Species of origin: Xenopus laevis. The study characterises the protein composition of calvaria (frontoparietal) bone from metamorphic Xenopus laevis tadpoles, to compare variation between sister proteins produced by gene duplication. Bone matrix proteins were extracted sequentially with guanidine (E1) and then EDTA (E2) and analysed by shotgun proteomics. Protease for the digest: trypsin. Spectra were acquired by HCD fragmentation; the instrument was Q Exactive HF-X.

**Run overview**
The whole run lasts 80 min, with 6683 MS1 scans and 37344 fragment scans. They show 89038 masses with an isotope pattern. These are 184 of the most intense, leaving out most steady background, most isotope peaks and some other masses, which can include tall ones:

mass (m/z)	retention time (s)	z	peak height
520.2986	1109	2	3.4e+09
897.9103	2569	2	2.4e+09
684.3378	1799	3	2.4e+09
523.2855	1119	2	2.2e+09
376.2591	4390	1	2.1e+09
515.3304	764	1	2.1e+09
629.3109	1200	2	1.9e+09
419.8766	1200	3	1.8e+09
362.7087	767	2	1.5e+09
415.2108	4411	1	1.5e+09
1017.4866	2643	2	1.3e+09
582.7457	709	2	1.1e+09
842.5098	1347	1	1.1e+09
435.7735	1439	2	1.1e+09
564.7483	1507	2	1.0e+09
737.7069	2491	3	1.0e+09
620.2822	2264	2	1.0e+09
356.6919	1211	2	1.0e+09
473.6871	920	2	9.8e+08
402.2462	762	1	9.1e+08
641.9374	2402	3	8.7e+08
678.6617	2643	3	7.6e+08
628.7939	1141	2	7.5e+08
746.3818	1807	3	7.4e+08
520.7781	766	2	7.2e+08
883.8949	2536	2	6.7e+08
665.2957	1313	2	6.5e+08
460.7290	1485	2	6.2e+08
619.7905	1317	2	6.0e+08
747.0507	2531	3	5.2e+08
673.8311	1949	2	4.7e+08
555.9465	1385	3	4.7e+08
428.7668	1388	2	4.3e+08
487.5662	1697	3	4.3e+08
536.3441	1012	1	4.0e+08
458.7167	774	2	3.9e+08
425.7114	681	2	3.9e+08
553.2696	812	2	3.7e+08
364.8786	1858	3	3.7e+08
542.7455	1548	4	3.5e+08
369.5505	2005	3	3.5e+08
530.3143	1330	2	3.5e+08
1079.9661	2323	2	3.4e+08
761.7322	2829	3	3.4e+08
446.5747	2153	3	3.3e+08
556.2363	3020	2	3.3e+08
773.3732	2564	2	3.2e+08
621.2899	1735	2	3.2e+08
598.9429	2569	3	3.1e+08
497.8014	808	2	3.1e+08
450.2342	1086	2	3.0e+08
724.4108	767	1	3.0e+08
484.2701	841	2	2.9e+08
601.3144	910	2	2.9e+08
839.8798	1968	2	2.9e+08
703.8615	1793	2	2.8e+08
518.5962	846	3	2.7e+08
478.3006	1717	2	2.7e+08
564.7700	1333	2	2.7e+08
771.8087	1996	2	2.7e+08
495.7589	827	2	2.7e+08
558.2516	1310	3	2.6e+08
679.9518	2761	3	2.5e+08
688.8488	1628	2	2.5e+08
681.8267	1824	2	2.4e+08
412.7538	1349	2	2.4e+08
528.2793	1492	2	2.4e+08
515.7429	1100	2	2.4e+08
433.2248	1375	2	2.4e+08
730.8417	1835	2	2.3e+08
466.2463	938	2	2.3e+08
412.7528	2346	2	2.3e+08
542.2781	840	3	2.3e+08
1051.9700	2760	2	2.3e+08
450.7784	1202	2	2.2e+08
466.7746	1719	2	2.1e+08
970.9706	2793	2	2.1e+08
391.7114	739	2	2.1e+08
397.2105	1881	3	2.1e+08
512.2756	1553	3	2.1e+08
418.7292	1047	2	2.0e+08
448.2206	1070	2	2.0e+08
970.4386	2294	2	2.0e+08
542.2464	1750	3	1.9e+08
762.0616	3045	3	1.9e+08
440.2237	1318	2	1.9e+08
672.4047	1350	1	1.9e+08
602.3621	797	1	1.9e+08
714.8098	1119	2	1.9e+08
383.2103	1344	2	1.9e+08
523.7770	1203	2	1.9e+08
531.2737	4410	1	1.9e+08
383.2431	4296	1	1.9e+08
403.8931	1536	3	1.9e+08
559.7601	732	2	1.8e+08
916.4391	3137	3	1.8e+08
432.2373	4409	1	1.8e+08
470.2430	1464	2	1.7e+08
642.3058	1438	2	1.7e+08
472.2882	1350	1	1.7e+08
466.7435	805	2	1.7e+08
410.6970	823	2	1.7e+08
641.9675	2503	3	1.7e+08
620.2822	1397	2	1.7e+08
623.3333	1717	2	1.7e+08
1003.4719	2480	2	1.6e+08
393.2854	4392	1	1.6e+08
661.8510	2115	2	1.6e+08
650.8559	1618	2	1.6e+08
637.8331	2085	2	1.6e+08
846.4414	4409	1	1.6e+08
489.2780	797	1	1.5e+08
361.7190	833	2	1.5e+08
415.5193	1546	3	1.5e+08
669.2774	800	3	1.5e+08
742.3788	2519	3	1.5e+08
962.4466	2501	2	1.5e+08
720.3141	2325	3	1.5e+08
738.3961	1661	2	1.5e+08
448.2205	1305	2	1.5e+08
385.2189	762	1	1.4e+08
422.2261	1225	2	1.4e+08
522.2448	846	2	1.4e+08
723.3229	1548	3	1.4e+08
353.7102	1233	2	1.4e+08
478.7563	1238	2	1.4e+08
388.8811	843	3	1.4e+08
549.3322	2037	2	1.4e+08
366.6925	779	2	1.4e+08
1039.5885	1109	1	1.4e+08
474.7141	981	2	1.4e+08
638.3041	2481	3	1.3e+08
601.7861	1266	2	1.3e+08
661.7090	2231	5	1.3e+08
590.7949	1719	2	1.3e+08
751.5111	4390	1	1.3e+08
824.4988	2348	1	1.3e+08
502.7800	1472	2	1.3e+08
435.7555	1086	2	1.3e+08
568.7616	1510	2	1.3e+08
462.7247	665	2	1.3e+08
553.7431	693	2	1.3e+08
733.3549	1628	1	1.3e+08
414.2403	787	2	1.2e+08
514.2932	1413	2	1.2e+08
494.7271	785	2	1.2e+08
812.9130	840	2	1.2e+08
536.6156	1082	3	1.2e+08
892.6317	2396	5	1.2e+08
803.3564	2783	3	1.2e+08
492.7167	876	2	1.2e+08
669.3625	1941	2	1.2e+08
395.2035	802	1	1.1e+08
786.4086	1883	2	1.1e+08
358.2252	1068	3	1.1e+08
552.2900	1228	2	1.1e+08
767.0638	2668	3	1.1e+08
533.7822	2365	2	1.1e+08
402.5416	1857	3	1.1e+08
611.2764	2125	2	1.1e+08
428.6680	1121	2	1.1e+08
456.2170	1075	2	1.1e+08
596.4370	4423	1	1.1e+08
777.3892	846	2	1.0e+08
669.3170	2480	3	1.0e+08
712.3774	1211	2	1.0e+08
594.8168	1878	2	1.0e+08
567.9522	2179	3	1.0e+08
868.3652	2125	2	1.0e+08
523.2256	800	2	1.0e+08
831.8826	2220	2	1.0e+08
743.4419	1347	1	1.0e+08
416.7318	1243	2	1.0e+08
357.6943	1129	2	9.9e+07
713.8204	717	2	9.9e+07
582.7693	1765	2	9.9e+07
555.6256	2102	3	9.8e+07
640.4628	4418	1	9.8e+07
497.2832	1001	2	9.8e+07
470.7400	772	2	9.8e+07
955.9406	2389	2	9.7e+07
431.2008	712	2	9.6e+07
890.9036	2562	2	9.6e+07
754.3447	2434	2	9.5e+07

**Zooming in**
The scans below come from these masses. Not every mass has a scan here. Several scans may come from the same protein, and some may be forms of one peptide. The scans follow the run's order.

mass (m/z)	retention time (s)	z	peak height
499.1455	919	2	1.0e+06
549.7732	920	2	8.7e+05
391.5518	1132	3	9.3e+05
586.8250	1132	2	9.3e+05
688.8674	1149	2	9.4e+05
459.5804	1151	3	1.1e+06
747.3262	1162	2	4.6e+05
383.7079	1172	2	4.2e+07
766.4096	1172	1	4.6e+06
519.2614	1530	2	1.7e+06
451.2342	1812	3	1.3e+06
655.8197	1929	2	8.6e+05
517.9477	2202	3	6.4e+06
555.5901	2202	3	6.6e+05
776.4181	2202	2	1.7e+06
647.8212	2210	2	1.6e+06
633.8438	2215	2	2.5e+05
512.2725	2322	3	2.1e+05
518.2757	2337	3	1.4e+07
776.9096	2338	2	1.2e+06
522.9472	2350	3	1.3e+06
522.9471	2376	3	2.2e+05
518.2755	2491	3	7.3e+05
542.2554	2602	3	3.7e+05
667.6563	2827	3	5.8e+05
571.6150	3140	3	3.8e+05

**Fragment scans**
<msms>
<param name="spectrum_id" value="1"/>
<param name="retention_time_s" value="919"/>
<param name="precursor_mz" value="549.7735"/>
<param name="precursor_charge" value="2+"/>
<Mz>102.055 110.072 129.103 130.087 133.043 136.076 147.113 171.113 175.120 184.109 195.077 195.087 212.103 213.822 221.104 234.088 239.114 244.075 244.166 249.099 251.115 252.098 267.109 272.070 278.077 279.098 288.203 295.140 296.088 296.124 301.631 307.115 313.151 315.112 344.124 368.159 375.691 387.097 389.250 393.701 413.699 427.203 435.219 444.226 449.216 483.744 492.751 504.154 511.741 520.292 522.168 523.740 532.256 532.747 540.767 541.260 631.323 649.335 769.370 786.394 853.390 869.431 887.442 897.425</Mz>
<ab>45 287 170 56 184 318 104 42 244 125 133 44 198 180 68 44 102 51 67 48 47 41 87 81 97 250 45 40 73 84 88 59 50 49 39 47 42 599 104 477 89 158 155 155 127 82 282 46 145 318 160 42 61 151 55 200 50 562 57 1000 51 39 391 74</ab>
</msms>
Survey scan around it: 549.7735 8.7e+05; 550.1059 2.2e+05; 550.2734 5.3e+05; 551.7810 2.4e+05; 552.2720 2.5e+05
Identified fragments:
m/z 175.120: y1
m/z 288.203: y2
m/z 389.250: y3
m/z 520.292: y4
m/z 649.335: y5
m/z 786.394: y6
m/z 393.701: y6++
m/z 887.442: y7
m/z 444.226: y7++
m/z 492.751: y8++
m/z 212.103: b2
m/z 313.151: b3
m/z 631.323: y5-H2O
m/z 769.370: y6-NH3
m/z 869.431: y7-H2O
m/z 435.219: y7-H2O++
m/z 483.744: y8-H2O++
m/z 195.077: b2-NH3
m/z 295.140: b3-H2O
m/z 296.124: b3-NH3
m/z 184.109: a2
m/z 540.767: precursor-H2O++
m/z 541.260: precursor-NH3++
m/z 221.104: TH-H2O internal
m/z 239.114: TH internal
m/z 249.099: HE-H2O internal
m/z 267.109: HE internal
m/z 368.159: THE internal
m/z 102.055: immonium E
m/z 110.072: immonium H
Hits:
  NPTHEMTLR (confidence 99%)

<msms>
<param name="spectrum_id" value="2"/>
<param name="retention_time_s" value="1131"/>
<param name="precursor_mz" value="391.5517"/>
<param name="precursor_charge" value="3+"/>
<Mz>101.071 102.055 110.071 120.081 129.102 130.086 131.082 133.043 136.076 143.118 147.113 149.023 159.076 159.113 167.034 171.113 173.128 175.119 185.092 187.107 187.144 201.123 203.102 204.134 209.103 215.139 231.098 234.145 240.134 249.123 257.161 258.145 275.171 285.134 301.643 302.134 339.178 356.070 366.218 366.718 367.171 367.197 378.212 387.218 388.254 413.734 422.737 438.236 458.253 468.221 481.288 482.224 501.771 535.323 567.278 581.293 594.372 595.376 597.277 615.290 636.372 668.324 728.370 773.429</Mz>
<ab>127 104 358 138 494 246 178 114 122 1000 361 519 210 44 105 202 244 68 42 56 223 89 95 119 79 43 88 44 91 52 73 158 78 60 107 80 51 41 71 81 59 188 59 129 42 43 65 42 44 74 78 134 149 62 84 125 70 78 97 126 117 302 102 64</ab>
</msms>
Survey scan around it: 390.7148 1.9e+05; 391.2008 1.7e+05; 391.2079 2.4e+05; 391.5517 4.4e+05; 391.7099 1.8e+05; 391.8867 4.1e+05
Identified fragments:
m/z 147.113: y1
m/z 275.171: y2
m/z 388.254: y3
m/z 535.323: y4
m/z 636.372: y5
m/z 773.429: y6
m/z 387.218: y6++
m/z 422.737: y7++
m/z 458.253: y8++
m/z 501.771: y9++
m/z 171.113: b2
m/z 258.145: b3
m/z 129.102: y1-H2O
m/z 130.086: y1-NH3
m/z 257.161: y2-H2O
m/z 378.212: y6-H2O++
m/z 413.734: y7-H2O++
m/z 240.134: b3-H2O
m/z 143.118: a2
m/z 367.171: SAAH internal
m/z 101.071: immonium Q
m/z 110.071: immonium H
m/z 120.081: immonium F
Hits:
  AVSAAHTFLQK (confidence 99%)

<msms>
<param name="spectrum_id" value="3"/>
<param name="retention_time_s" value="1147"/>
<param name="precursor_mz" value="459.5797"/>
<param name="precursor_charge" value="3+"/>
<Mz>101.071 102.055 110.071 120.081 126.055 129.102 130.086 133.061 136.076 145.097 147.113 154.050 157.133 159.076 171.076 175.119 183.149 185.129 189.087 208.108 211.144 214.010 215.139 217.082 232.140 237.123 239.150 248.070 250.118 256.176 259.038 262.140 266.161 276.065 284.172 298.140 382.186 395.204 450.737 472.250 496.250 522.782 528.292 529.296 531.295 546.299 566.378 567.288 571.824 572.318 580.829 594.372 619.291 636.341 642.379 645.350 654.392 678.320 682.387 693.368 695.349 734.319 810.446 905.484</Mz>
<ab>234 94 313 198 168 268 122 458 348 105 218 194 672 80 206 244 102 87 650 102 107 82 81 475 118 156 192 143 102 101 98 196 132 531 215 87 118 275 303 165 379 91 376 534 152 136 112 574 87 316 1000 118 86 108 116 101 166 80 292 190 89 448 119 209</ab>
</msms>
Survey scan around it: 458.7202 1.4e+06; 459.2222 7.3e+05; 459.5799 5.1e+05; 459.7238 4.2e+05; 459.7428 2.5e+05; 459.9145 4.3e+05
Identified fragments:
m/z 175.119: y1
m/z 232.140: y2
m/z 395.204: y3
m/z 496.250: y4
m/z 567.288: y5
m/z 695.349: y6
m/z 905.484: y8
m/z 531.295: y9++
m/z 580.829: y10++
m/z 645.350: y11++
m/z 217.082: b2
m/z 472.250: b4
m/z 682.387: b6
m/z 810.446: b7
m/z 678.320: y6-NH3
m/z 522.782: y9-NH3++
m/z 571.824: y10-H2O++
m/z 572.318: y10-NH3++
m/z 636.341: y11-H2O++
m/z 298.140: b3-H2O
m/z 189.087: a2
m/z 654.392: a6
m/z 183.149: PL-CO internal
m/z 211.144: PL internal
m/z 256.176: VR internal
m/z 101.071: immonium Q
m/z 102.055: immonium E
m/z 136.076: immonium Y
Hits:
  SEVRPLQATYGR (confidence 99%)

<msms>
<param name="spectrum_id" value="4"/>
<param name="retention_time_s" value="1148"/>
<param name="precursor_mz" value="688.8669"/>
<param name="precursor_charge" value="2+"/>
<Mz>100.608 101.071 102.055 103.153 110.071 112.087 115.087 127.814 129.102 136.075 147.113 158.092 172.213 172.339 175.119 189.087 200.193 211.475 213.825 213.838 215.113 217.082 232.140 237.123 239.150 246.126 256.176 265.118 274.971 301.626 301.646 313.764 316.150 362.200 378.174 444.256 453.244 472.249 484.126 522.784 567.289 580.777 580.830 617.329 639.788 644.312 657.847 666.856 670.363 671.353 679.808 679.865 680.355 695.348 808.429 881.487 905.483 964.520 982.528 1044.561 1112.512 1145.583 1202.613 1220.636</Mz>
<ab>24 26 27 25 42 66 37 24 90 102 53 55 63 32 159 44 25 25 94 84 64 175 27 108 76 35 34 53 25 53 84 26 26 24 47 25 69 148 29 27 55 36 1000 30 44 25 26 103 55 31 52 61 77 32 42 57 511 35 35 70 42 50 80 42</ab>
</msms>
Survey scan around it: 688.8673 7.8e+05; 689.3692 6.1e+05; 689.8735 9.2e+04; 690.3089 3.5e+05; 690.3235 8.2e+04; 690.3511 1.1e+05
The same neutral mass as scan 3, at another charge and at about the same time. The peaks in common include that scan's b2, b4, y1, y2, y5, y6, y8 and y10++.
Identified fragments:
m/z 175.119: y1
m/z 232.140: y2
m/z 567.289: y5
m/z 695.348: y6
m/z 808.429: y7
m/z 905.483: y8
m/z 453.244: y8++
m/z 580.830: y10++
m/z 217.082: b2
m/z 316.150: b3
m/z 472.249: b4
m/z 881.487: b8
m/z 982.528: b9
m/z 1145.583: b10
m/z 1202.613: b11
m/z 158.092: y1-NH3
m/z 215.113: y2-NH3
m/z 378.174: y3-NH3
m/z 1044.561: y9-NH3
m/z 522.784: y9-NH3++
m/z 964.520: b9-H2O
m/z 189.087: a2
m/z 444.256: a4
m/z 679.865: precursor-H2O++
m/z 680.355: precursor-NH3++
m/z 237.123: TY-CO internal
m/z 256.176: VR internal
m/z 265.118: TY internal
m/z 101.071: immonium Q
m/z 102.055: immonium E
m/z 112.087: immonium R-NH3
m/z 136.075: immonium Y
Hits:
  SEVRPLQATYGR (confidence 99%)

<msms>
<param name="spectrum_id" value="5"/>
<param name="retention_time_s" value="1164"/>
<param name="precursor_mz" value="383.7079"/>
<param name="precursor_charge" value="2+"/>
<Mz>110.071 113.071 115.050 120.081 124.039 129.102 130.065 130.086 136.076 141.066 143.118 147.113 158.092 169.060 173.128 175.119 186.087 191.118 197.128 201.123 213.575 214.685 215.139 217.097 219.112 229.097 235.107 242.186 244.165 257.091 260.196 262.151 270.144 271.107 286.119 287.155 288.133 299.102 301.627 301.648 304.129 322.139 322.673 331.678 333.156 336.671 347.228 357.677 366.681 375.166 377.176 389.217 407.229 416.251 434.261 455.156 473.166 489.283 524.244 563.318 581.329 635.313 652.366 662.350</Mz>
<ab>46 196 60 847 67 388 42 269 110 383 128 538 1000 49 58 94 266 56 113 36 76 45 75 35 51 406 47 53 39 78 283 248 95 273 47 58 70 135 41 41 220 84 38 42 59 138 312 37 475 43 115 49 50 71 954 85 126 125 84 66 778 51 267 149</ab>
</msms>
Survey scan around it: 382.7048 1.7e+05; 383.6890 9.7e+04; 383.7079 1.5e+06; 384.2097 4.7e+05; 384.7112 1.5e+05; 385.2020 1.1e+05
Identified fragments:
m/z 147.113: y1
m/z 260.196: y2
m/z 347.228: y3
m/z 434.261: y4
m/z 581.329: y5
m/z 652.366: y6
m/z 186.087: b2
m/z 333.156: b3
m/z 129.102: y1-H2O
m/z 130.086: y1-NH3
m/z 242.186: y2-H2O
m/z 416.251: y4-H2O
m/z 563.318: y5-H2O
m/z 169.060: b2-NH3
m/z 158.092: a2
m/z 173.128: SL-CO internal
m/z 191.118: AF-CO internal
m/z 201.123: SL internal
m/z 217.097: FS-H2O internal
m/z 219.112: AF internal
m/z 235.107: FS internal
m/z 304.129: FSS-H2O internal
m/z 322.139: FSS internal
m/z 120.081: immonium F
Hits:
  NAFSSLK (confidence 99%)

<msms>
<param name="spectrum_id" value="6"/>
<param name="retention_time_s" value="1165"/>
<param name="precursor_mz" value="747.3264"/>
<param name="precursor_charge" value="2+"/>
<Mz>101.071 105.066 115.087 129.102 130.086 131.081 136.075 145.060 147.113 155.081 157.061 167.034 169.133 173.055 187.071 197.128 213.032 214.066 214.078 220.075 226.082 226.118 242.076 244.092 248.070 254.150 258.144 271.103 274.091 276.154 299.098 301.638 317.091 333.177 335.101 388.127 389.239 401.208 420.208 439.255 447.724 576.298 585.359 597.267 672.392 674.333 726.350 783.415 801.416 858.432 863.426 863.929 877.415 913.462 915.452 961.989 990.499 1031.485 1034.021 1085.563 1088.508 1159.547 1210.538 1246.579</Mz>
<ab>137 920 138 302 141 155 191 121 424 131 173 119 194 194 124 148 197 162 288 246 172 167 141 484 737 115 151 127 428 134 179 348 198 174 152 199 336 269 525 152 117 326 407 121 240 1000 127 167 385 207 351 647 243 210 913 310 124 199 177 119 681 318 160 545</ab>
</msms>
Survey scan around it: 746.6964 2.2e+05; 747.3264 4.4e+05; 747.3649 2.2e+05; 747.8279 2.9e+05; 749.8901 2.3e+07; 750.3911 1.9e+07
Identified fragments:
m/z 147.113: y1
m/z 276.154: y2
m/z 389.239: y3
m/z 585.359: y5
m/z 672.392: y6
m/z 1031.485: y9
m/z 1088.508: y10
m/z 1159.547: y11
m/z 1246.579: y12
m/z 248.070: b2
m/z 335.101: b3
m/z 129.102: y1-H2O
m/z 130.086: y1-NH3
m/z 258.144: y2-H2O
m/z 317.091: b3-H2O
m/z 388.127: b4-H2O
m/z 220.075: a2
m/z 244.092: AGD internal
m/z 439.255: PVLE internal
Hits:
  SC[Carbamidomethyl]SAGDDESPVLEK (confidence 99%)

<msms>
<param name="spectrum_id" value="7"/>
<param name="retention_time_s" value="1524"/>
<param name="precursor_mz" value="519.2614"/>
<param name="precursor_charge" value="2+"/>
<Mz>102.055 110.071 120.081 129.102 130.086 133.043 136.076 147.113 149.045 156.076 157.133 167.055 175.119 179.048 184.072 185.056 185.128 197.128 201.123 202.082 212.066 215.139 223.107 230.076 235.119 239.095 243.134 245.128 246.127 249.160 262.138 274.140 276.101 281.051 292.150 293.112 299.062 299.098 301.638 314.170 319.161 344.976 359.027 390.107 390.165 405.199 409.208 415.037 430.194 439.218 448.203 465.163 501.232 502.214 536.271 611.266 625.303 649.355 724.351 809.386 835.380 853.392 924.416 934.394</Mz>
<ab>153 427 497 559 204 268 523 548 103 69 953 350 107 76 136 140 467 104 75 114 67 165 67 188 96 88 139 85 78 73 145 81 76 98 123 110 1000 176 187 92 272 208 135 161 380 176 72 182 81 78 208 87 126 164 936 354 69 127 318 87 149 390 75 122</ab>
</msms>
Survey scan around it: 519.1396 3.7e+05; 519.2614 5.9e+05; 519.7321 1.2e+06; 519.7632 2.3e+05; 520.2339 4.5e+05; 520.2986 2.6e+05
Identified fragments:
m/z 147.113: y1
m/z 262.138: y2
m/z 319.161: y3
m/z 448.203: y4
m/z 611.266: y5
m/z 724.351: y6
m/z 853.392: y7
m/z 185.128: b2
m/z 314.170: b3
m/z 129.102: y1-H2O
m/z 130.086: y1-NH3
m/z 430.194: y4-H2O
m/z 835.380: y7-H2O
m/z 157.133: a2
m/z 465.163: YEGD internal
m/z 102.055: immonium E
m/z 136.076: immonium Y
Hits:
  ALELYEGDK (confidence 99%)

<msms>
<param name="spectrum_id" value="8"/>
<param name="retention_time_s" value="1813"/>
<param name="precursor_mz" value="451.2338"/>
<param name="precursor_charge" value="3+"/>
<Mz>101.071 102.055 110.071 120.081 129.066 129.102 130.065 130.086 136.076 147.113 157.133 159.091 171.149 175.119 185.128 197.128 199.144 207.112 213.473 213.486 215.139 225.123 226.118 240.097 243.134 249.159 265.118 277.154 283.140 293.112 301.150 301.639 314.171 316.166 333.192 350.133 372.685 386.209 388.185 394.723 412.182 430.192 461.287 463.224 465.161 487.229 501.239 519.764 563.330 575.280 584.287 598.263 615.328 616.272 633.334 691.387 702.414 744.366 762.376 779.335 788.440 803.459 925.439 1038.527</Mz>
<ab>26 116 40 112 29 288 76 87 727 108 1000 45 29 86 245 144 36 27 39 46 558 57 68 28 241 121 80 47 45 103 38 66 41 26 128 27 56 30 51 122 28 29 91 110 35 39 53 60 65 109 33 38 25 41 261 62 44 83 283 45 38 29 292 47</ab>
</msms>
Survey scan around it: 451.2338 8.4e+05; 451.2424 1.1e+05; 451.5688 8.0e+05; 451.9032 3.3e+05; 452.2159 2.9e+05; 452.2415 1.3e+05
Relative to scan 7, this peptide measures about 314.17 Da heavier. The peaks in common include scan 7's b2, b3 and y1. Shifted by that mass: that scan's y3 to 633.334 (y5 here), y4 to 762.376 (y6 here), y5 to 925.439 (y7 here), y6 to 1038.527 (y8 here).
Identified fragments:
m/z 147.113: y1
m/z 333.192: y2
m/z 461.287: y3
m/z 633.334: y5
m/z 762.376: y6
m/z 925.439: y7
m/z 463.224: y7++
m/z 1038.527: y8
m/z 519.764: y8++
m/z 584.287: y9++
m/z 185.128: b2
m/z 314.171: b3
m/z 129.102: y1-H2O
m/z 130.086: y1-NH3
m/z 316.166: y2-NH3
m/z 615.328: y5-H2O
m/z 744.366: y6-H2O
m/z 372.685: y6-H2O++
m/z 575.280: y9-H2O++
m/z 157.133: a2
m/z 215.139: LE-CO internal
m/z 225.123: LE-H2O internal
m/z 243.134: LE internal
m/z 249.159: LY-CO internal
m/z 265.118: YE-CO internal
m/z 277.154: LY internal
m/z 293.112: YE internal
m/z 301.150: GDK internal
m/z 350.133: YEG internal
m/z 430.192: EGDK internal
m/z 465.161: YEGD internal
m/z 487.229: GDKW internal
m/z 102.055: immonium E
m/z 136.076: immonium Y
m/z 159.091: immonium W
Hits:
  ALELYEGDKWK (confidence 99%)

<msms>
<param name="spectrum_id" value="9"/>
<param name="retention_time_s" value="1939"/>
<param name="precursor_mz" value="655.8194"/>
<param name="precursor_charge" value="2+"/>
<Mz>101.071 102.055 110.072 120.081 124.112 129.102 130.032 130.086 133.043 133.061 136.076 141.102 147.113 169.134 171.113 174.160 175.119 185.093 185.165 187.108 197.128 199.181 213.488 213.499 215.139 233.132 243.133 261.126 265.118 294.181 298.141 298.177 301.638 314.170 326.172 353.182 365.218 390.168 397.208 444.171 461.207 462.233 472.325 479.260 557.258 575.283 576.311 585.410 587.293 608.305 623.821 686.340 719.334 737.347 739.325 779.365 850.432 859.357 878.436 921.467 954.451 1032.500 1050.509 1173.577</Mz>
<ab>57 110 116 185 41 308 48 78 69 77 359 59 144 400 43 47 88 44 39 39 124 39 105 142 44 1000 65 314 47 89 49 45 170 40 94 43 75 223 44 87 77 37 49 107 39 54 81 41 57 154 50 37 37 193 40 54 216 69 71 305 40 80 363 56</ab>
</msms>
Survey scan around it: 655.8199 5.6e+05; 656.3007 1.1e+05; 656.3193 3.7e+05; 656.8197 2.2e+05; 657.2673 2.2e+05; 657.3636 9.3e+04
Identified fragments:
m/z 147.113: y1
m/z 294.181: y2
m/z 365.218: y3
m/z 479.260: y4
m/z 608.305: y5
m/z 737.347: y6
m/z 850.432: y7
m/z 921.467: y8
m/z 1050.509: y9
m/z 261.126: b2
m/z 390.168: b3
m/z 461.207: b4
m/z 129.102: y1-H2O
m/z 130.086: y1-NH3
m/z 462.233: y4-NH3
m/z 719.334: y6-H2O
m/z 1032.500: y9-H2O
m/z 197.128: b2-CH4SO
m/z 326.172: b3-CH4SO
m/z 397.208: b4-CH4SO
m/z 233.132: a2
m/z 623.821: precursor-CH4SO++
m/z 215.139: IE-CO internal
m/z 243.133: IE internal
m/z 314.170: IEA internal
m/z 444.171: EENA internal
m/z 102.055: immonium E
m/z 120.081: immonium F
Hits:
  M[Oxidation]IEAIEENAFK (confidence 99%)

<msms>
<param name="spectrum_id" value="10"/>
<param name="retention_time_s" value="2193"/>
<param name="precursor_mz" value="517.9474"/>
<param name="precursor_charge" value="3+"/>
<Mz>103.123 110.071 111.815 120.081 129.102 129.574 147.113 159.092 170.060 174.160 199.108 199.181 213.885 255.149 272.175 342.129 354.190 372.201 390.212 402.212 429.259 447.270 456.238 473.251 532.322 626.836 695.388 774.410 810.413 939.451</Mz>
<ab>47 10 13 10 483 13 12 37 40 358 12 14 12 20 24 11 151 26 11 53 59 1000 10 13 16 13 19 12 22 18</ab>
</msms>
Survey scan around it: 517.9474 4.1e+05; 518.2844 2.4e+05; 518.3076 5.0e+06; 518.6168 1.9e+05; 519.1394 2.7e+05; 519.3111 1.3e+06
Identified fragments:
m/z 147.113: y1
m/z 774.410: y7
m/z 456.238: y8++
m/z 626.836: y11++
m/z 129.102: y1-H2O
m/z 272.175: a2
m/z 110.071: immonium H
m/z 159.092: immonium W
Hits:
  WLILDHNQLTNGK (confidence 90%)

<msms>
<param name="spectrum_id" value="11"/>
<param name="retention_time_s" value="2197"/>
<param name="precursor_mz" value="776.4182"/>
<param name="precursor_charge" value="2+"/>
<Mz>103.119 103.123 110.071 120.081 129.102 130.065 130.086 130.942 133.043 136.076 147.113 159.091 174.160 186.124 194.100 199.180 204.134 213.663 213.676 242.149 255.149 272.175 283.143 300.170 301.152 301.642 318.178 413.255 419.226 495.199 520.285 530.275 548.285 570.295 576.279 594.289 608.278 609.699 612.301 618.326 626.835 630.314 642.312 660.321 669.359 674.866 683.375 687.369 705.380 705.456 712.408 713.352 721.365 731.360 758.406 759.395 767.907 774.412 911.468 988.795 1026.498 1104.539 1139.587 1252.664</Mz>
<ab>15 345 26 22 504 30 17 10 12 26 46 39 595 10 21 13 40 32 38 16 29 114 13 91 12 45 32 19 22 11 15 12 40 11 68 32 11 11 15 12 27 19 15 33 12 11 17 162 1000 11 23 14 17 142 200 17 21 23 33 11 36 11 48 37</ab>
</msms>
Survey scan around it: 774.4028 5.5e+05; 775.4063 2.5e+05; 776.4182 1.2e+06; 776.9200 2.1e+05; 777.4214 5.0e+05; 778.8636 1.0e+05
The same neutral mass as scan 10, in a different charge state and at about the same time. The peaks in common include that scan's y1, y7 and y11++.
Identified fragments:
m/z 147.113: y1
m/z 204.134: y2
m/z 318.178: y3
m/z 419.226: y4
m/z 774.412: y7
m/z 911.468: y8
m/z 1026.498: y9
m/z 1139.587: y10
m/z 570.295: y10++
m/z 1252.664: y11
m/z 626.835: y11++
m/z 683.375: y12++
m/z 300.170: b2
m/z 413.255: b3
m/z 129.102: y1-H2O
m/z 130.086: y1-NH3
m/z 186.124: y2-H2O
m/z 301.152: y3-NH3
m/z 618.326: y11-NH3++
m/z 272.175: a2
m/z 767.907: precursor-NH3++
m/z 110.071: immonium H
m/z 159.091: immonium W
Hits:
  WLILDHNQLTNGK (confidence 99%)

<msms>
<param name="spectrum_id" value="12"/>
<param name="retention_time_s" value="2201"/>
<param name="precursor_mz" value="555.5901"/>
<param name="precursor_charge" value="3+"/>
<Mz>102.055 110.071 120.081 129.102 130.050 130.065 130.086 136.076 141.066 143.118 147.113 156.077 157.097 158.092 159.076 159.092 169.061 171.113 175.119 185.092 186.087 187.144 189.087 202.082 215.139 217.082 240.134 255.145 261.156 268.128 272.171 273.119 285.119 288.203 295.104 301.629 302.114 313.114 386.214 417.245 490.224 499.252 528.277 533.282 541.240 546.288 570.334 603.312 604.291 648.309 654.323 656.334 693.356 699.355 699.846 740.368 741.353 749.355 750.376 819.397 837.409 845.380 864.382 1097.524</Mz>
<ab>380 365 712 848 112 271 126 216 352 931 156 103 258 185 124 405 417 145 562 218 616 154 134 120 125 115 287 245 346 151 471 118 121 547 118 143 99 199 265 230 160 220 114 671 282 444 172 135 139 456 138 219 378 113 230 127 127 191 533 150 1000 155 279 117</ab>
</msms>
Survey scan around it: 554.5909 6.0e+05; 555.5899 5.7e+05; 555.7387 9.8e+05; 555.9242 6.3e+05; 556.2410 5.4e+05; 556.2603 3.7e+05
Identified fragments:
m/z 175.119: y1
m/z 272.171: y2
m/z 386.214: y3
m/z 533.282: y4
m/z 648.309: y5
m/z 749.355: y6
m/z 864.382: y7
m/z 158.092: y1-NH3
m/z 255.145: y2-NH3
m/z 240.134: b2-H2O
m/z 541.240: b4-H2O
m/z 654.323: b5-H2O
m/z 102.055: a1
m/z 120.081: immonium F
m/z 159.092: immonium W
Hits:
  EKWDLEDTDFNPR (confidence 99%)

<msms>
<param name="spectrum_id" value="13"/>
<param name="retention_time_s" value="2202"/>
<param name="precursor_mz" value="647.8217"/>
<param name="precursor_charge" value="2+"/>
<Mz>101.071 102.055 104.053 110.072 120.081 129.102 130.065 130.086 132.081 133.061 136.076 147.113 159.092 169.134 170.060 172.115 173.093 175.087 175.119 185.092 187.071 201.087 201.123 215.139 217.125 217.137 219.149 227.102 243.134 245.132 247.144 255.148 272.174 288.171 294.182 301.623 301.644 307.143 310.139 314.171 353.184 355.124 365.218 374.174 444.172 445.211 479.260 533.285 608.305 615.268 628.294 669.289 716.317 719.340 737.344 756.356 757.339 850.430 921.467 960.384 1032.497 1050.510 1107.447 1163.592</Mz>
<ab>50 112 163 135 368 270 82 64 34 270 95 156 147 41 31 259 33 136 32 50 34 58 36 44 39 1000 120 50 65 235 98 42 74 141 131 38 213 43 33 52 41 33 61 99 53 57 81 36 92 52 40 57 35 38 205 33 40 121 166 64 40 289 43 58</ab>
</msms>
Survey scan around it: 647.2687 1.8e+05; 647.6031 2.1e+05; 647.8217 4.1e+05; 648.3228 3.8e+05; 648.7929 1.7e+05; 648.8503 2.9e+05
Compared with scan 9, the neutral mass is about 16.00 Da lighter. The peaks in common include scan 9's y2, y3, y4, y5, y6, y7, y8 and y9. Moved by the same mass: scan 9's b2 to 245.132, b3 to 374.174, b4 to 445.211.
Identified fragments:
m/z 147.113: y1
m/z 294.182: y2
m/z 365.218: y3
m/z 479.260: y4
m/z 608.305: y5
m/z 737.344: y6
m/z 850.430: y7
m/z 921.467: y8
m/z 1050.510: y9
m/z 1163.592: y10
m/z 245.132: b2
m/z 374.174: b3
m/z 445.211: b4
m/z 129.102: y1-H2O
m/z 130.086: y1-NH3
m/z 719.340: y6-H2O
m/z 1032.497: y9-H2O
m/z 217.137: a2
m/z 173.093: EA-CO internal
m/z 201.087: EA internal
m/z 215.139: IE-CO internal
m/z 243.134: IE internal
m/z 314.171: IEA internal
m/z 444.172: EENA internal
m/z 102.055: immonium E
m/z 104.053: immonium M
m/z 120.081: immonium F
Hits:
  MIEAIEENAFK (confidence 99%)

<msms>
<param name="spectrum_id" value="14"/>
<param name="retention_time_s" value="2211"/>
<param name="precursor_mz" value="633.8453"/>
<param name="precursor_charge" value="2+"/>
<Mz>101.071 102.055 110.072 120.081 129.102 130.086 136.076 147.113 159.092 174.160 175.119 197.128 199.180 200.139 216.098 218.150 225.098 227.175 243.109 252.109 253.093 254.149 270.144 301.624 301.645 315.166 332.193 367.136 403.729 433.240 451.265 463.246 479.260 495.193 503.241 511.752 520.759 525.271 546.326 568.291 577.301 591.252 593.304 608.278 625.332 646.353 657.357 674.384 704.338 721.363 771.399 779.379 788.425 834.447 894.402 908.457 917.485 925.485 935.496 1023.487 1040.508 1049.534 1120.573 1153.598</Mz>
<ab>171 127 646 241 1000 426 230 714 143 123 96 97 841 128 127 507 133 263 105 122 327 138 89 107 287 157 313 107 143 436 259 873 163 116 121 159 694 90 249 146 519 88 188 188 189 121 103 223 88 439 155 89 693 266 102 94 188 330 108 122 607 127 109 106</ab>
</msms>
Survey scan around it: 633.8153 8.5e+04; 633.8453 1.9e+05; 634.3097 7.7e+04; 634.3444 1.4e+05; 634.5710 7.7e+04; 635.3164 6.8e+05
Identified fragments:
m/z 147.113: y1
m/z 218.150: y2
m/z 332.193: y3
m/z 433.240: y4
m/z 546.326: y5
m/z 674.384: y6
m/z 788.425: y7
m/z 925.485: y8
m/z 463.246: y8++
m/z 1040.508: y9
m/z 520.759: y9++
m/z 1153.598: y10
m/z 577.301: y10++
m/z 227.175: b2
m/z 479.260: b4
m/z 593.304: b5
m/z 721.363: b6
m/z 834.447: b7
m/z 935.496: b8
m/z 1049.534: b9
m/z 525.271: b9++
m/z 1120.573: b10
m/z 129.102: y1-H2O
m/z 130.086: y1-NH3
m/z 200.139: y2-H2O
m/z 315.166: y3-NH3
m/z 657.357: y6-NH3
m/z 771.399: y7-NH3
m/z 908.457: y8-NH3
m/z 1023.487: y9-NH3
m/z 511.752: y9-H2O++
m/z 568.291: y10-H2O++
m/z 704.338: b6-NH3
m/z 917.485: b8-H2O
m/z 199.180: a2
m/z 451.265: a4
m/z 625.332: precursor-NH3++
m/z 216.098: TN internal
m/z 225.098: DH-CO internal
m/z 243.109: NQ internal
m/z 252.109: HN internal
m/z 253.093: DH internal
m/z 367.136: DHN internal
m/z 495.193: DHNQ internal
m/z 101.071: immonium Q
m/z 110.072: immonium H
Hits:
  ILDHNQLTNAK (confidence 99%)

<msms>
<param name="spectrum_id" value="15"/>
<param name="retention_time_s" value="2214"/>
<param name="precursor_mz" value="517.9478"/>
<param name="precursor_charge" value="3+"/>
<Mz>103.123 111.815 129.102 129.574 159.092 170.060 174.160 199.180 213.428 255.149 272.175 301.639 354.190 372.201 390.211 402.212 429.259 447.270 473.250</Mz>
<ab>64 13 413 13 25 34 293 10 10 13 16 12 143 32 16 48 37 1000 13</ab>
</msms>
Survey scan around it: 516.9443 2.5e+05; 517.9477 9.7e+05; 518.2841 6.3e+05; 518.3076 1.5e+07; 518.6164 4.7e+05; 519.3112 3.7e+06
Identified fragments:
m/z 129.102: y1-H2O
m/z 272.175: a2
m/z 159.092: immonium W
Hits:
  WLILDHNQLTNGK (confidence 60%)

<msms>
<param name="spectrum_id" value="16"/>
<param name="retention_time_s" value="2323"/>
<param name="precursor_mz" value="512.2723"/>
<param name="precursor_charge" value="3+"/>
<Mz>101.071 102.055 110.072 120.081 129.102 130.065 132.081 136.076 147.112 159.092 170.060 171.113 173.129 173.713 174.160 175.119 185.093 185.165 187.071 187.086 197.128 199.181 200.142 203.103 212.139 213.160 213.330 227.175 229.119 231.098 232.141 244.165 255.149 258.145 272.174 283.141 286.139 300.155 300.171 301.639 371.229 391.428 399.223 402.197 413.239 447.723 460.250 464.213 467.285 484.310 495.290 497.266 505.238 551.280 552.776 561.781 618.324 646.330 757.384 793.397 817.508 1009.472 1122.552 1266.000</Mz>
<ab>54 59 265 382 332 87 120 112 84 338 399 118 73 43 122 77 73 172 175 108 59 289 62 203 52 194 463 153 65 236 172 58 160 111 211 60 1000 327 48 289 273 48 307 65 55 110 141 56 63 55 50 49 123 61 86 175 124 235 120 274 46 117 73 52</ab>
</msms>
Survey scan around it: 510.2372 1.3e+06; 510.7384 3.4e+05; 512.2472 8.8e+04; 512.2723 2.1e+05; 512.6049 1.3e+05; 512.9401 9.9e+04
Identified fragments:
m/z 147.112: y1
m/z 402.197: y4
m/z 258.145: y5++
m/z 757.384: y7
m/z 447.723: y8++
m/z 1009.472: y9
m/z 505.238: y9++
m/z 1122.552: y10
m/z 561.781: y10++
m/z 618.324: y11++
m/z 300.171: b2
m/z 129.102: y1-H2O
m/z 283.141: y3-H2O
m/z 497.266: y5-H2O
m/z 552.776: y10-H2O++
m/z 272.174: a2
m/z 101.071: immonium Q
m/z 110.072: immonium H
m/z 159.092: immonium W
Hits:
  WLILDHNQLTN[Ammonia-loss]GK (confidence 45%)
  WLILDHN[Ammonia-loss]QLTNGK (confidence 15%)
  WLILDHNQ[Ammonia-loss]LTNGK (confidence 5%)

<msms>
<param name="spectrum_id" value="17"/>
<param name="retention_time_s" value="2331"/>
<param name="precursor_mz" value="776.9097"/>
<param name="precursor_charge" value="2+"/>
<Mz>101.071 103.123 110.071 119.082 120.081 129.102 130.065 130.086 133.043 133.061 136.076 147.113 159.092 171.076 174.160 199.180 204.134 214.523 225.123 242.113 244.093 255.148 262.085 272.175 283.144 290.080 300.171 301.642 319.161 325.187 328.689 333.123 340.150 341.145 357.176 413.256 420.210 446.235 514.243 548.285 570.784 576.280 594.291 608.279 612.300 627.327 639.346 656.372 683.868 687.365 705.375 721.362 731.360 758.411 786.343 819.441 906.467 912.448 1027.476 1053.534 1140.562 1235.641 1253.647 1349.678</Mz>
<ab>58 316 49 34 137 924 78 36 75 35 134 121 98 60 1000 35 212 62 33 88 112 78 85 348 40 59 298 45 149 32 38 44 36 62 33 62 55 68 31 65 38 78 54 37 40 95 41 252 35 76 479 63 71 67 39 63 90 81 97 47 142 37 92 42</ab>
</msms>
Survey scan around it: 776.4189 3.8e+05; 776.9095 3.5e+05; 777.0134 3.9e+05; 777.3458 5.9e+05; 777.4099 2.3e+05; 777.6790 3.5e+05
Against scan 11, this peptide measures about 0.98 Da heavier. Shared peaks include scan 11's b2, b3, y1 and y2. Moved by the same mass: scan 11's y3 to 319.161, y4 to 420.210, y8 to 912.448, y9 to 1027.476, y10 to 1140.562.
Identified fragments:
m/z 147.113: y1
m/z 204.134: y2
m/z 319.161: y3
m/z 420.210: y4
m/z 912.448: y8
m/z 1027.476: y9
m/z 514.243: y9++
m/z 1140.562: y10
m/z 570.784: y10++
m/z 1253.647: y11
m/z 627.327: y11++
m/z 683.868: y12++
m/z 300.171: b2
m/z 413.256: b3
m/z 1349.678: b11
m/z 129.102: y1-H2O
m/z 130.086: y1-NH3
m/z 1235.641: y11-H2O
m/z 272.175: a2
m/z 101.071: immonium Q
m/z 110.071: immonium H
m/z 159.092: immonium W
Hits:
  WLILDHNQLTN[Deamidated]GK (confidence 99%)

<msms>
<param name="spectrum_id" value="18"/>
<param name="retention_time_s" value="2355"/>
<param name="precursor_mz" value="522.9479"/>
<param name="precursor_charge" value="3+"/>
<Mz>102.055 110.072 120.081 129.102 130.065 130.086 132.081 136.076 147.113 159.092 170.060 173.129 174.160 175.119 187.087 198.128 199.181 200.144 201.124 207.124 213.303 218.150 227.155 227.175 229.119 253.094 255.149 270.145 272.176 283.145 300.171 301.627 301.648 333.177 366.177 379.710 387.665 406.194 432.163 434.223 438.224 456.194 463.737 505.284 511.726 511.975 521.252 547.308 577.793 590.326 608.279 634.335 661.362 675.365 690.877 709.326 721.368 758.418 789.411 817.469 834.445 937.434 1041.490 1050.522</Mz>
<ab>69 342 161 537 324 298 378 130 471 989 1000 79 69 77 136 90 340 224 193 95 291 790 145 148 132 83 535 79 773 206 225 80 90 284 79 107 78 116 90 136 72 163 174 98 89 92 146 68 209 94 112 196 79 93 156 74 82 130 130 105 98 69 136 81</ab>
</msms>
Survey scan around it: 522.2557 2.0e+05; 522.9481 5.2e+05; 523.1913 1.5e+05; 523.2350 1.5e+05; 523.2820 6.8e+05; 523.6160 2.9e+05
Identified fragments:
m/z 147.113: y1
m/z 218.150: y2
m/z 333.177: y3
m/z 434.223: y4
m/z 547.308: y5
m/z 675.365: y6
m/z 789.411: y7
m/z 463.737: y8++
m/z 1041.490: y9
m/z 521.252: y9++
m/z 577.793: y10++
m/z 634.335: y11++
m/z 690.877: y12++
m/z 300.171: b2
m/z 129.102: y1-H2O
m/z 130.086: y1-NH3
m/z 201.124: y2-NH3
m/z 438.224: b7-NH3++
m/z 272.176: a2
m/z 199.181: LI-CO internal
m/z 227.175: LI internal
m/z 229.119: LD internal
m/z 253.094: DH internal
m/z 366.177: LDH internal
m/z 110.072: immonium H
m/z 159.092: immonium W
Hits:
  WLILDHNQLTN[Deamidated]AK (confidence 99%)

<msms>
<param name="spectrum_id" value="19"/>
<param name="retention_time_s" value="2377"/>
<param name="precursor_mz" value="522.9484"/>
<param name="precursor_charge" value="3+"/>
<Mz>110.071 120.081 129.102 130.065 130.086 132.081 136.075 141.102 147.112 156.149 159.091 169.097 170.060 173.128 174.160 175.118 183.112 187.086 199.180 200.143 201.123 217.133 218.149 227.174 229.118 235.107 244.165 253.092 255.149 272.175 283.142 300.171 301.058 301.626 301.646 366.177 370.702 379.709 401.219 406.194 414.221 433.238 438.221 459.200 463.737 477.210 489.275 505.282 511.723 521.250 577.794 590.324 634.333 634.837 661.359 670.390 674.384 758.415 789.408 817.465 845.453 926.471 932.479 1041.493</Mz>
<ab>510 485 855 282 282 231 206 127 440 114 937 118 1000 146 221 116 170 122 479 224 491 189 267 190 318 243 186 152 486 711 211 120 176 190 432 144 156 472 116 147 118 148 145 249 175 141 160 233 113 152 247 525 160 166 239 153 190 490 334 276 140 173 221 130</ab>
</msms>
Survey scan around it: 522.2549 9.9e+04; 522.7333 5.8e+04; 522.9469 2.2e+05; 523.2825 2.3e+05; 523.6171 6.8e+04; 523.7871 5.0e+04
Same precursor as scan 18 and at about the same time. A modification may sit on another residue here, which would move the fragments between the two sites. Recurring here: that scan's y1, y2, y7, y8++, y9, y9++, y10++ and y11++.
Identified fragments:
m/z 147.112: y1
m/z 218.149: y2
m/z 433.238: y4
m/z 674.384: y6
m/z 789.408: y7
m/z 926.471: y8
m/z 463.737: y8++
m/z 1041.493: y9
m/z 521.250: y9++
m/z 577.794: y10++
m/z 634.333: y11++
m/z 300.171: b2
m/z 129.102: y1-H2O
m/z 130.086: y1-NH3
m/z 201.123: y2-NH3
m/z 438.221: b7-H2O++
m/z 272.175: a2
m/z 366.177: LDH internal
m/z 110.071: immonium H
m/z 159.091: immonium W
m/z 634.837: y11++ 13C
Hits:
  WLILDHN[Deamidated]QLTNAK (confidence 95%)

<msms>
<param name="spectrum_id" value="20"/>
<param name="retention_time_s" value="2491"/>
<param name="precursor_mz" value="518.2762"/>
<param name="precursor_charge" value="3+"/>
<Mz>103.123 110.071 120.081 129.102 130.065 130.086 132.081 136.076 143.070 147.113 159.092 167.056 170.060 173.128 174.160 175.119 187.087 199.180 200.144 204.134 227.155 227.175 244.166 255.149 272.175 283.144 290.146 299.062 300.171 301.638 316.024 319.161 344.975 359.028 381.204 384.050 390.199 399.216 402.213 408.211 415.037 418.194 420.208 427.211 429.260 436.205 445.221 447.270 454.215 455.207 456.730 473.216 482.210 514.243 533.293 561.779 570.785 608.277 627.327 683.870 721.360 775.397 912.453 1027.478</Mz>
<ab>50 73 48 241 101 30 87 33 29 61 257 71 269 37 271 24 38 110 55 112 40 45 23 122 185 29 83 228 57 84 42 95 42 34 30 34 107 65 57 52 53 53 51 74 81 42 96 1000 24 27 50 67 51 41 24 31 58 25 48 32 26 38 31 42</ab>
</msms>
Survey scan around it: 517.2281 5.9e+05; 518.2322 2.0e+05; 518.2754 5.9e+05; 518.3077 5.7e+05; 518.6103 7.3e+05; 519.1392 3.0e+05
The same neutral mass as scan 17, at another charge, but 3 min later. Shared peaks include that scan's y3, y4, y8, y9, y9++, y10++, y11++ and y12++.
Identified fragments:
m/z 147.113: y1
m/z 204.134: y2
m/z 319.161: y3
m/z 420.208: y4
m/z 533.293: y5
m/z 775.397: y7
m/z 912.453: y8
m/z 456.730: y8++
m/z 1027.478: y9
m/z 514.243: y9++
m/z 570.785: y10++
m/z 627.327: y11++
m/z 683.870: y12++
m/z 300.171: b2
m/z 129.102: y1-H2O
m/z 130.086: y1-NH3
m/z 561.779: y10-H2O++
m/z 272.175: a2
m/z 110.071: immonium H
m/z 159.092: immonium W
Hits:
  WLILDHNQLTN[Deamidated]GK (confidence 99%)

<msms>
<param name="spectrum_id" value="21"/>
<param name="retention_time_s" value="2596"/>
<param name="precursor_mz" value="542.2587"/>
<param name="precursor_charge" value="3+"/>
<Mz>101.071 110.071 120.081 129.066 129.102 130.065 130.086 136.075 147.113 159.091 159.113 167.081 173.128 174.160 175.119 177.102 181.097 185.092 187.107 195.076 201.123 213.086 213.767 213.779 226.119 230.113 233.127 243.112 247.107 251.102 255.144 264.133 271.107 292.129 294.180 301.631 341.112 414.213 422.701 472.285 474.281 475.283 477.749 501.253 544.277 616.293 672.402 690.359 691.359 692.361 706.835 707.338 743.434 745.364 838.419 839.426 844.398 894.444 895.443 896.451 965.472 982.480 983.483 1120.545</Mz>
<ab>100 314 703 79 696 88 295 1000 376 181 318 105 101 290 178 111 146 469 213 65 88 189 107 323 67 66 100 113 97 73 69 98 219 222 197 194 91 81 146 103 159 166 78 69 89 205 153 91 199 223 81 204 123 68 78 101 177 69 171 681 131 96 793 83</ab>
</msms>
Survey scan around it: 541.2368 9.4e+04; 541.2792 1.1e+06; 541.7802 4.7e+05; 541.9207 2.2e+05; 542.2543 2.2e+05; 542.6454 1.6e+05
Identified fragments:
m/z 147.113: y1
m/z 294.180: y2
m/z 544.277: y4
m/z 707.338: y5
m/z 844.398: y6
m/z 422.701: y6++
m/z 1120.545: y8
m/z 213.086: b2
m/z 129.102: y1-H2O
m/z 130.086: y1-NH3
m/z 616.293: y9-NH3++
m/z 195.076: b2-H2O
m/z 185.092: a2
m/z 414.213: YLH internal
m/z 101.071: immonium Q
m/z 110.071: immonium H
m/z 120.081: immonium F
m/z 136.075: immonium Y
Hits:
  DPYQYLHYSYFK as its M+1 isotope (confidence 90%)

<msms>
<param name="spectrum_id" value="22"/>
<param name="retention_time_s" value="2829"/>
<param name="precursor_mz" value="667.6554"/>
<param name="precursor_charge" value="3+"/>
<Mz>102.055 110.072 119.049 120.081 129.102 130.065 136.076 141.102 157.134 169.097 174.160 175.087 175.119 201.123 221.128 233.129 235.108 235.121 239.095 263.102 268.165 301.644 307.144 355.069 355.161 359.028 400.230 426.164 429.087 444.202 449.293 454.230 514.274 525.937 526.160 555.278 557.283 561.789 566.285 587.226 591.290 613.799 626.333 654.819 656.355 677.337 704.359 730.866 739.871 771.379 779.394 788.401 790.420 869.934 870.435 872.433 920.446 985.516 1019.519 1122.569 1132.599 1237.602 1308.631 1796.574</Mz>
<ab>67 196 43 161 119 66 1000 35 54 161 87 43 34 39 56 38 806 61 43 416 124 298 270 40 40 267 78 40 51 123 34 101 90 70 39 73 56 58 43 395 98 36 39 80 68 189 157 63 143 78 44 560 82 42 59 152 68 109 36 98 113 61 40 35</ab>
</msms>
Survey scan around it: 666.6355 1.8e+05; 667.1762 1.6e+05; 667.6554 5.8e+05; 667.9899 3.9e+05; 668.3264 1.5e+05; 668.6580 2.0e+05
Identified fragments:
m/z 307.144: y2
m/z 444.202: y3
m/z 557.283: y4
m/z 656.355: y5
m/z 771.379: y6
m/z 872.433: y7
m/z 985.516: y8
m/z 1122.569: y9
m/z 561.789: y9++
m/z 1237.602: y10
m/z 1308.631: y11
m/z 654.819: y11++
m/z 704.359: y12++
m/z 739.871: y13++
m/z 788.401: y14++
m/z 525.937: y14+++
m/z 869.934: y15++
m/z 263.102: b2
m/z 426.164: b3
m/z 779.394: b14++
m/z 129.102: y1-H2O
m/z 730.866: y13-H2O++
m/z 235.108: a2
m/z 141.102: PA-CO internal
m/z 169.097: PA internal
m/z 268.165: PAV internal
m/z 454.230: PAVAD internal
m/z 591.290: PAVADH internal
m/z 110.072: immonium H
m/z 120.081: immonium F
m/z 136.076: immonium Y
m/z 870.435: y15++ 13C
Hits:
  DFYPAVADHLTDVLHC[Carbamidomethyl]K (confidence 99%)

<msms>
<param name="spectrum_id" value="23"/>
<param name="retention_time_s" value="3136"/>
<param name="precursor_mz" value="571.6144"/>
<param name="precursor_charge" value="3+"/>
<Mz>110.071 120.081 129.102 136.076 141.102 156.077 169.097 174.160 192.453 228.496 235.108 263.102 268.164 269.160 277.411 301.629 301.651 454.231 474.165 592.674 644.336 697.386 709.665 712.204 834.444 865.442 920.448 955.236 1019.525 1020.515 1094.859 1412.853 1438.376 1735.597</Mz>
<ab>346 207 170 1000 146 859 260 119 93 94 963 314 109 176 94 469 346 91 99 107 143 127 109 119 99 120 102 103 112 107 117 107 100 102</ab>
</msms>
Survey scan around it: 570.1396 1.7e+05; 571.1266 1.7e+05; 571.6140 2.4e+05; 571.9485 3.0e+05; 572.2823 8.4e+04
Against scan 22, the neutral mass is about 288.12 Da lighter. Recurring here: that scan's b2. Shifted by that mass: scan 22's y3 to 156.077 (y1 here), y4 to 269.160 (y2 here), y8 to 697.386 (y6 here), y9 to 834.444 (y7 here), y11 to 1020.515 (y9 here).
Identified fragments:
m/z 156.077: y1
m/z 269.160: y2
m/z 697.386: y6
m/z 834.444: y7
m/z 1020.515: y9
m/z 644.336: y12++
m/z 263.102: b2
m/z 235.108: a2
m/z 141.102: PA-CO internal
m/z 169.097: PA internal
m/z 268.164: PAV internal
m/z 454.231: PAVAD internal
m/z 110.071: immonium H
m/z 120.081: immonium F
m/z 136.076: immonium Y
Hits:
  DFYPAVADHLTDVLH (confidence 99%)

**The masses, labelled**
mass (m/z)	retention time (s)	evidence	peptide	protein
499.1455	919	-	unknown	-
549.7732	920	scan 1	NPTHEMTLR	p3h4.L
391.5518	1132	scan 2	AVSAAHTFLQK	p3h4.L
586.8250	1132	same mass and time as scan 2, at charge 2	AVSAAHTFLQK	p3h4.L
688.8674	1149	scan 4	SEVRPLQATYGR	p3h4.L
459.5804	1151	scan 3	SEVRPLQATYGR	p3h4.L
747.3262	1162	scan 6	SC[Carbamidomethyl]SAGDDESPVLEK	p3h4.L
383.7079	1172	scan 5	NAFSSLK	lum.S
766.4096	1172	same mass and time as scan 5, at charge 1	NAFSSLK	lum.S
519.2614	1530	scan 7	ALELYEGDK	p3h4.L
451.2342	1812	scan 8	ALELYEGDKWK	p3h4.L
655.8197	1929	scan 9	M[Oxidation]IEAIEENAFK	a variant or close relative of lum.S
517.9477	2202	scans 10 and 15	WLILDHNQLTNGK	a variant or close relative of lum.S
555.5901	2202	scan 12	EKWDLEDTDFNPR	p3h4.L
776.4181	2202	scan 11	WLILDHNQLTNGK	a variant or close relative of lum.S
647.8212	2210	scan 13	MIEAIEENAFK	a variant or close relative of lum.S
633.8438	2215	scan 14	ILDHNQLTNAK	lum.S
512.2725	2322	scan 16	WLILDHNQLTN[Ammonia-loss]GK (only a guess)	a variant or close relative of lum.S, if the peptide is right
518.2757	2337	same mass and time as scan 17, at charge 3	WLILDHNQLTN[Deamidated]GK	a variant or close relative of lum.S
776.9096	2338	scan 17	WLILDHNQLTN[Deamidated]GK	a variant or close relative of lum.S
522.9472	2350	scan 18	WLILDHNQLTN[Deamidated]AK	lum.S
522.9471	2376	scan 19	WLILDHN[Deamidated]QLTNAK	lum.S
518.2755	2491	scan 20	WLILDHNQLTN[Deamidated]GK	a variant or close relative of lum.S
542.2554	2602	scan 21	DPYQYLHYSYFK as its M+1 isotope	p3h4.L
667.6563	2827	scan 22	DFYPAVADHLTDVLHC[Carbamidomethyl]K	p3h4.L
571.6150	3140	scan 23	DFYPAVADHLTDVLH	p3h4.L

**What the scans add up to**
- Scans 1, 2, 3, 4, 6, 7, 8, 12, 21, 22 and 23: 10 peptides of MGC82985 protein (p3h4.L, Q6DCG5). These scans cover residues 30-52, 78-91, 142-153, 160-179, 254-270 and 339-351 of its 428 residues.
- Scans 5, 9, 10, 11, 13, 14, 17, 18, 19 and 20: 5 peptides of Lumican (lum.S, A0A974DB16) or of its close relatives. Scans 15 and 16 may belong here too.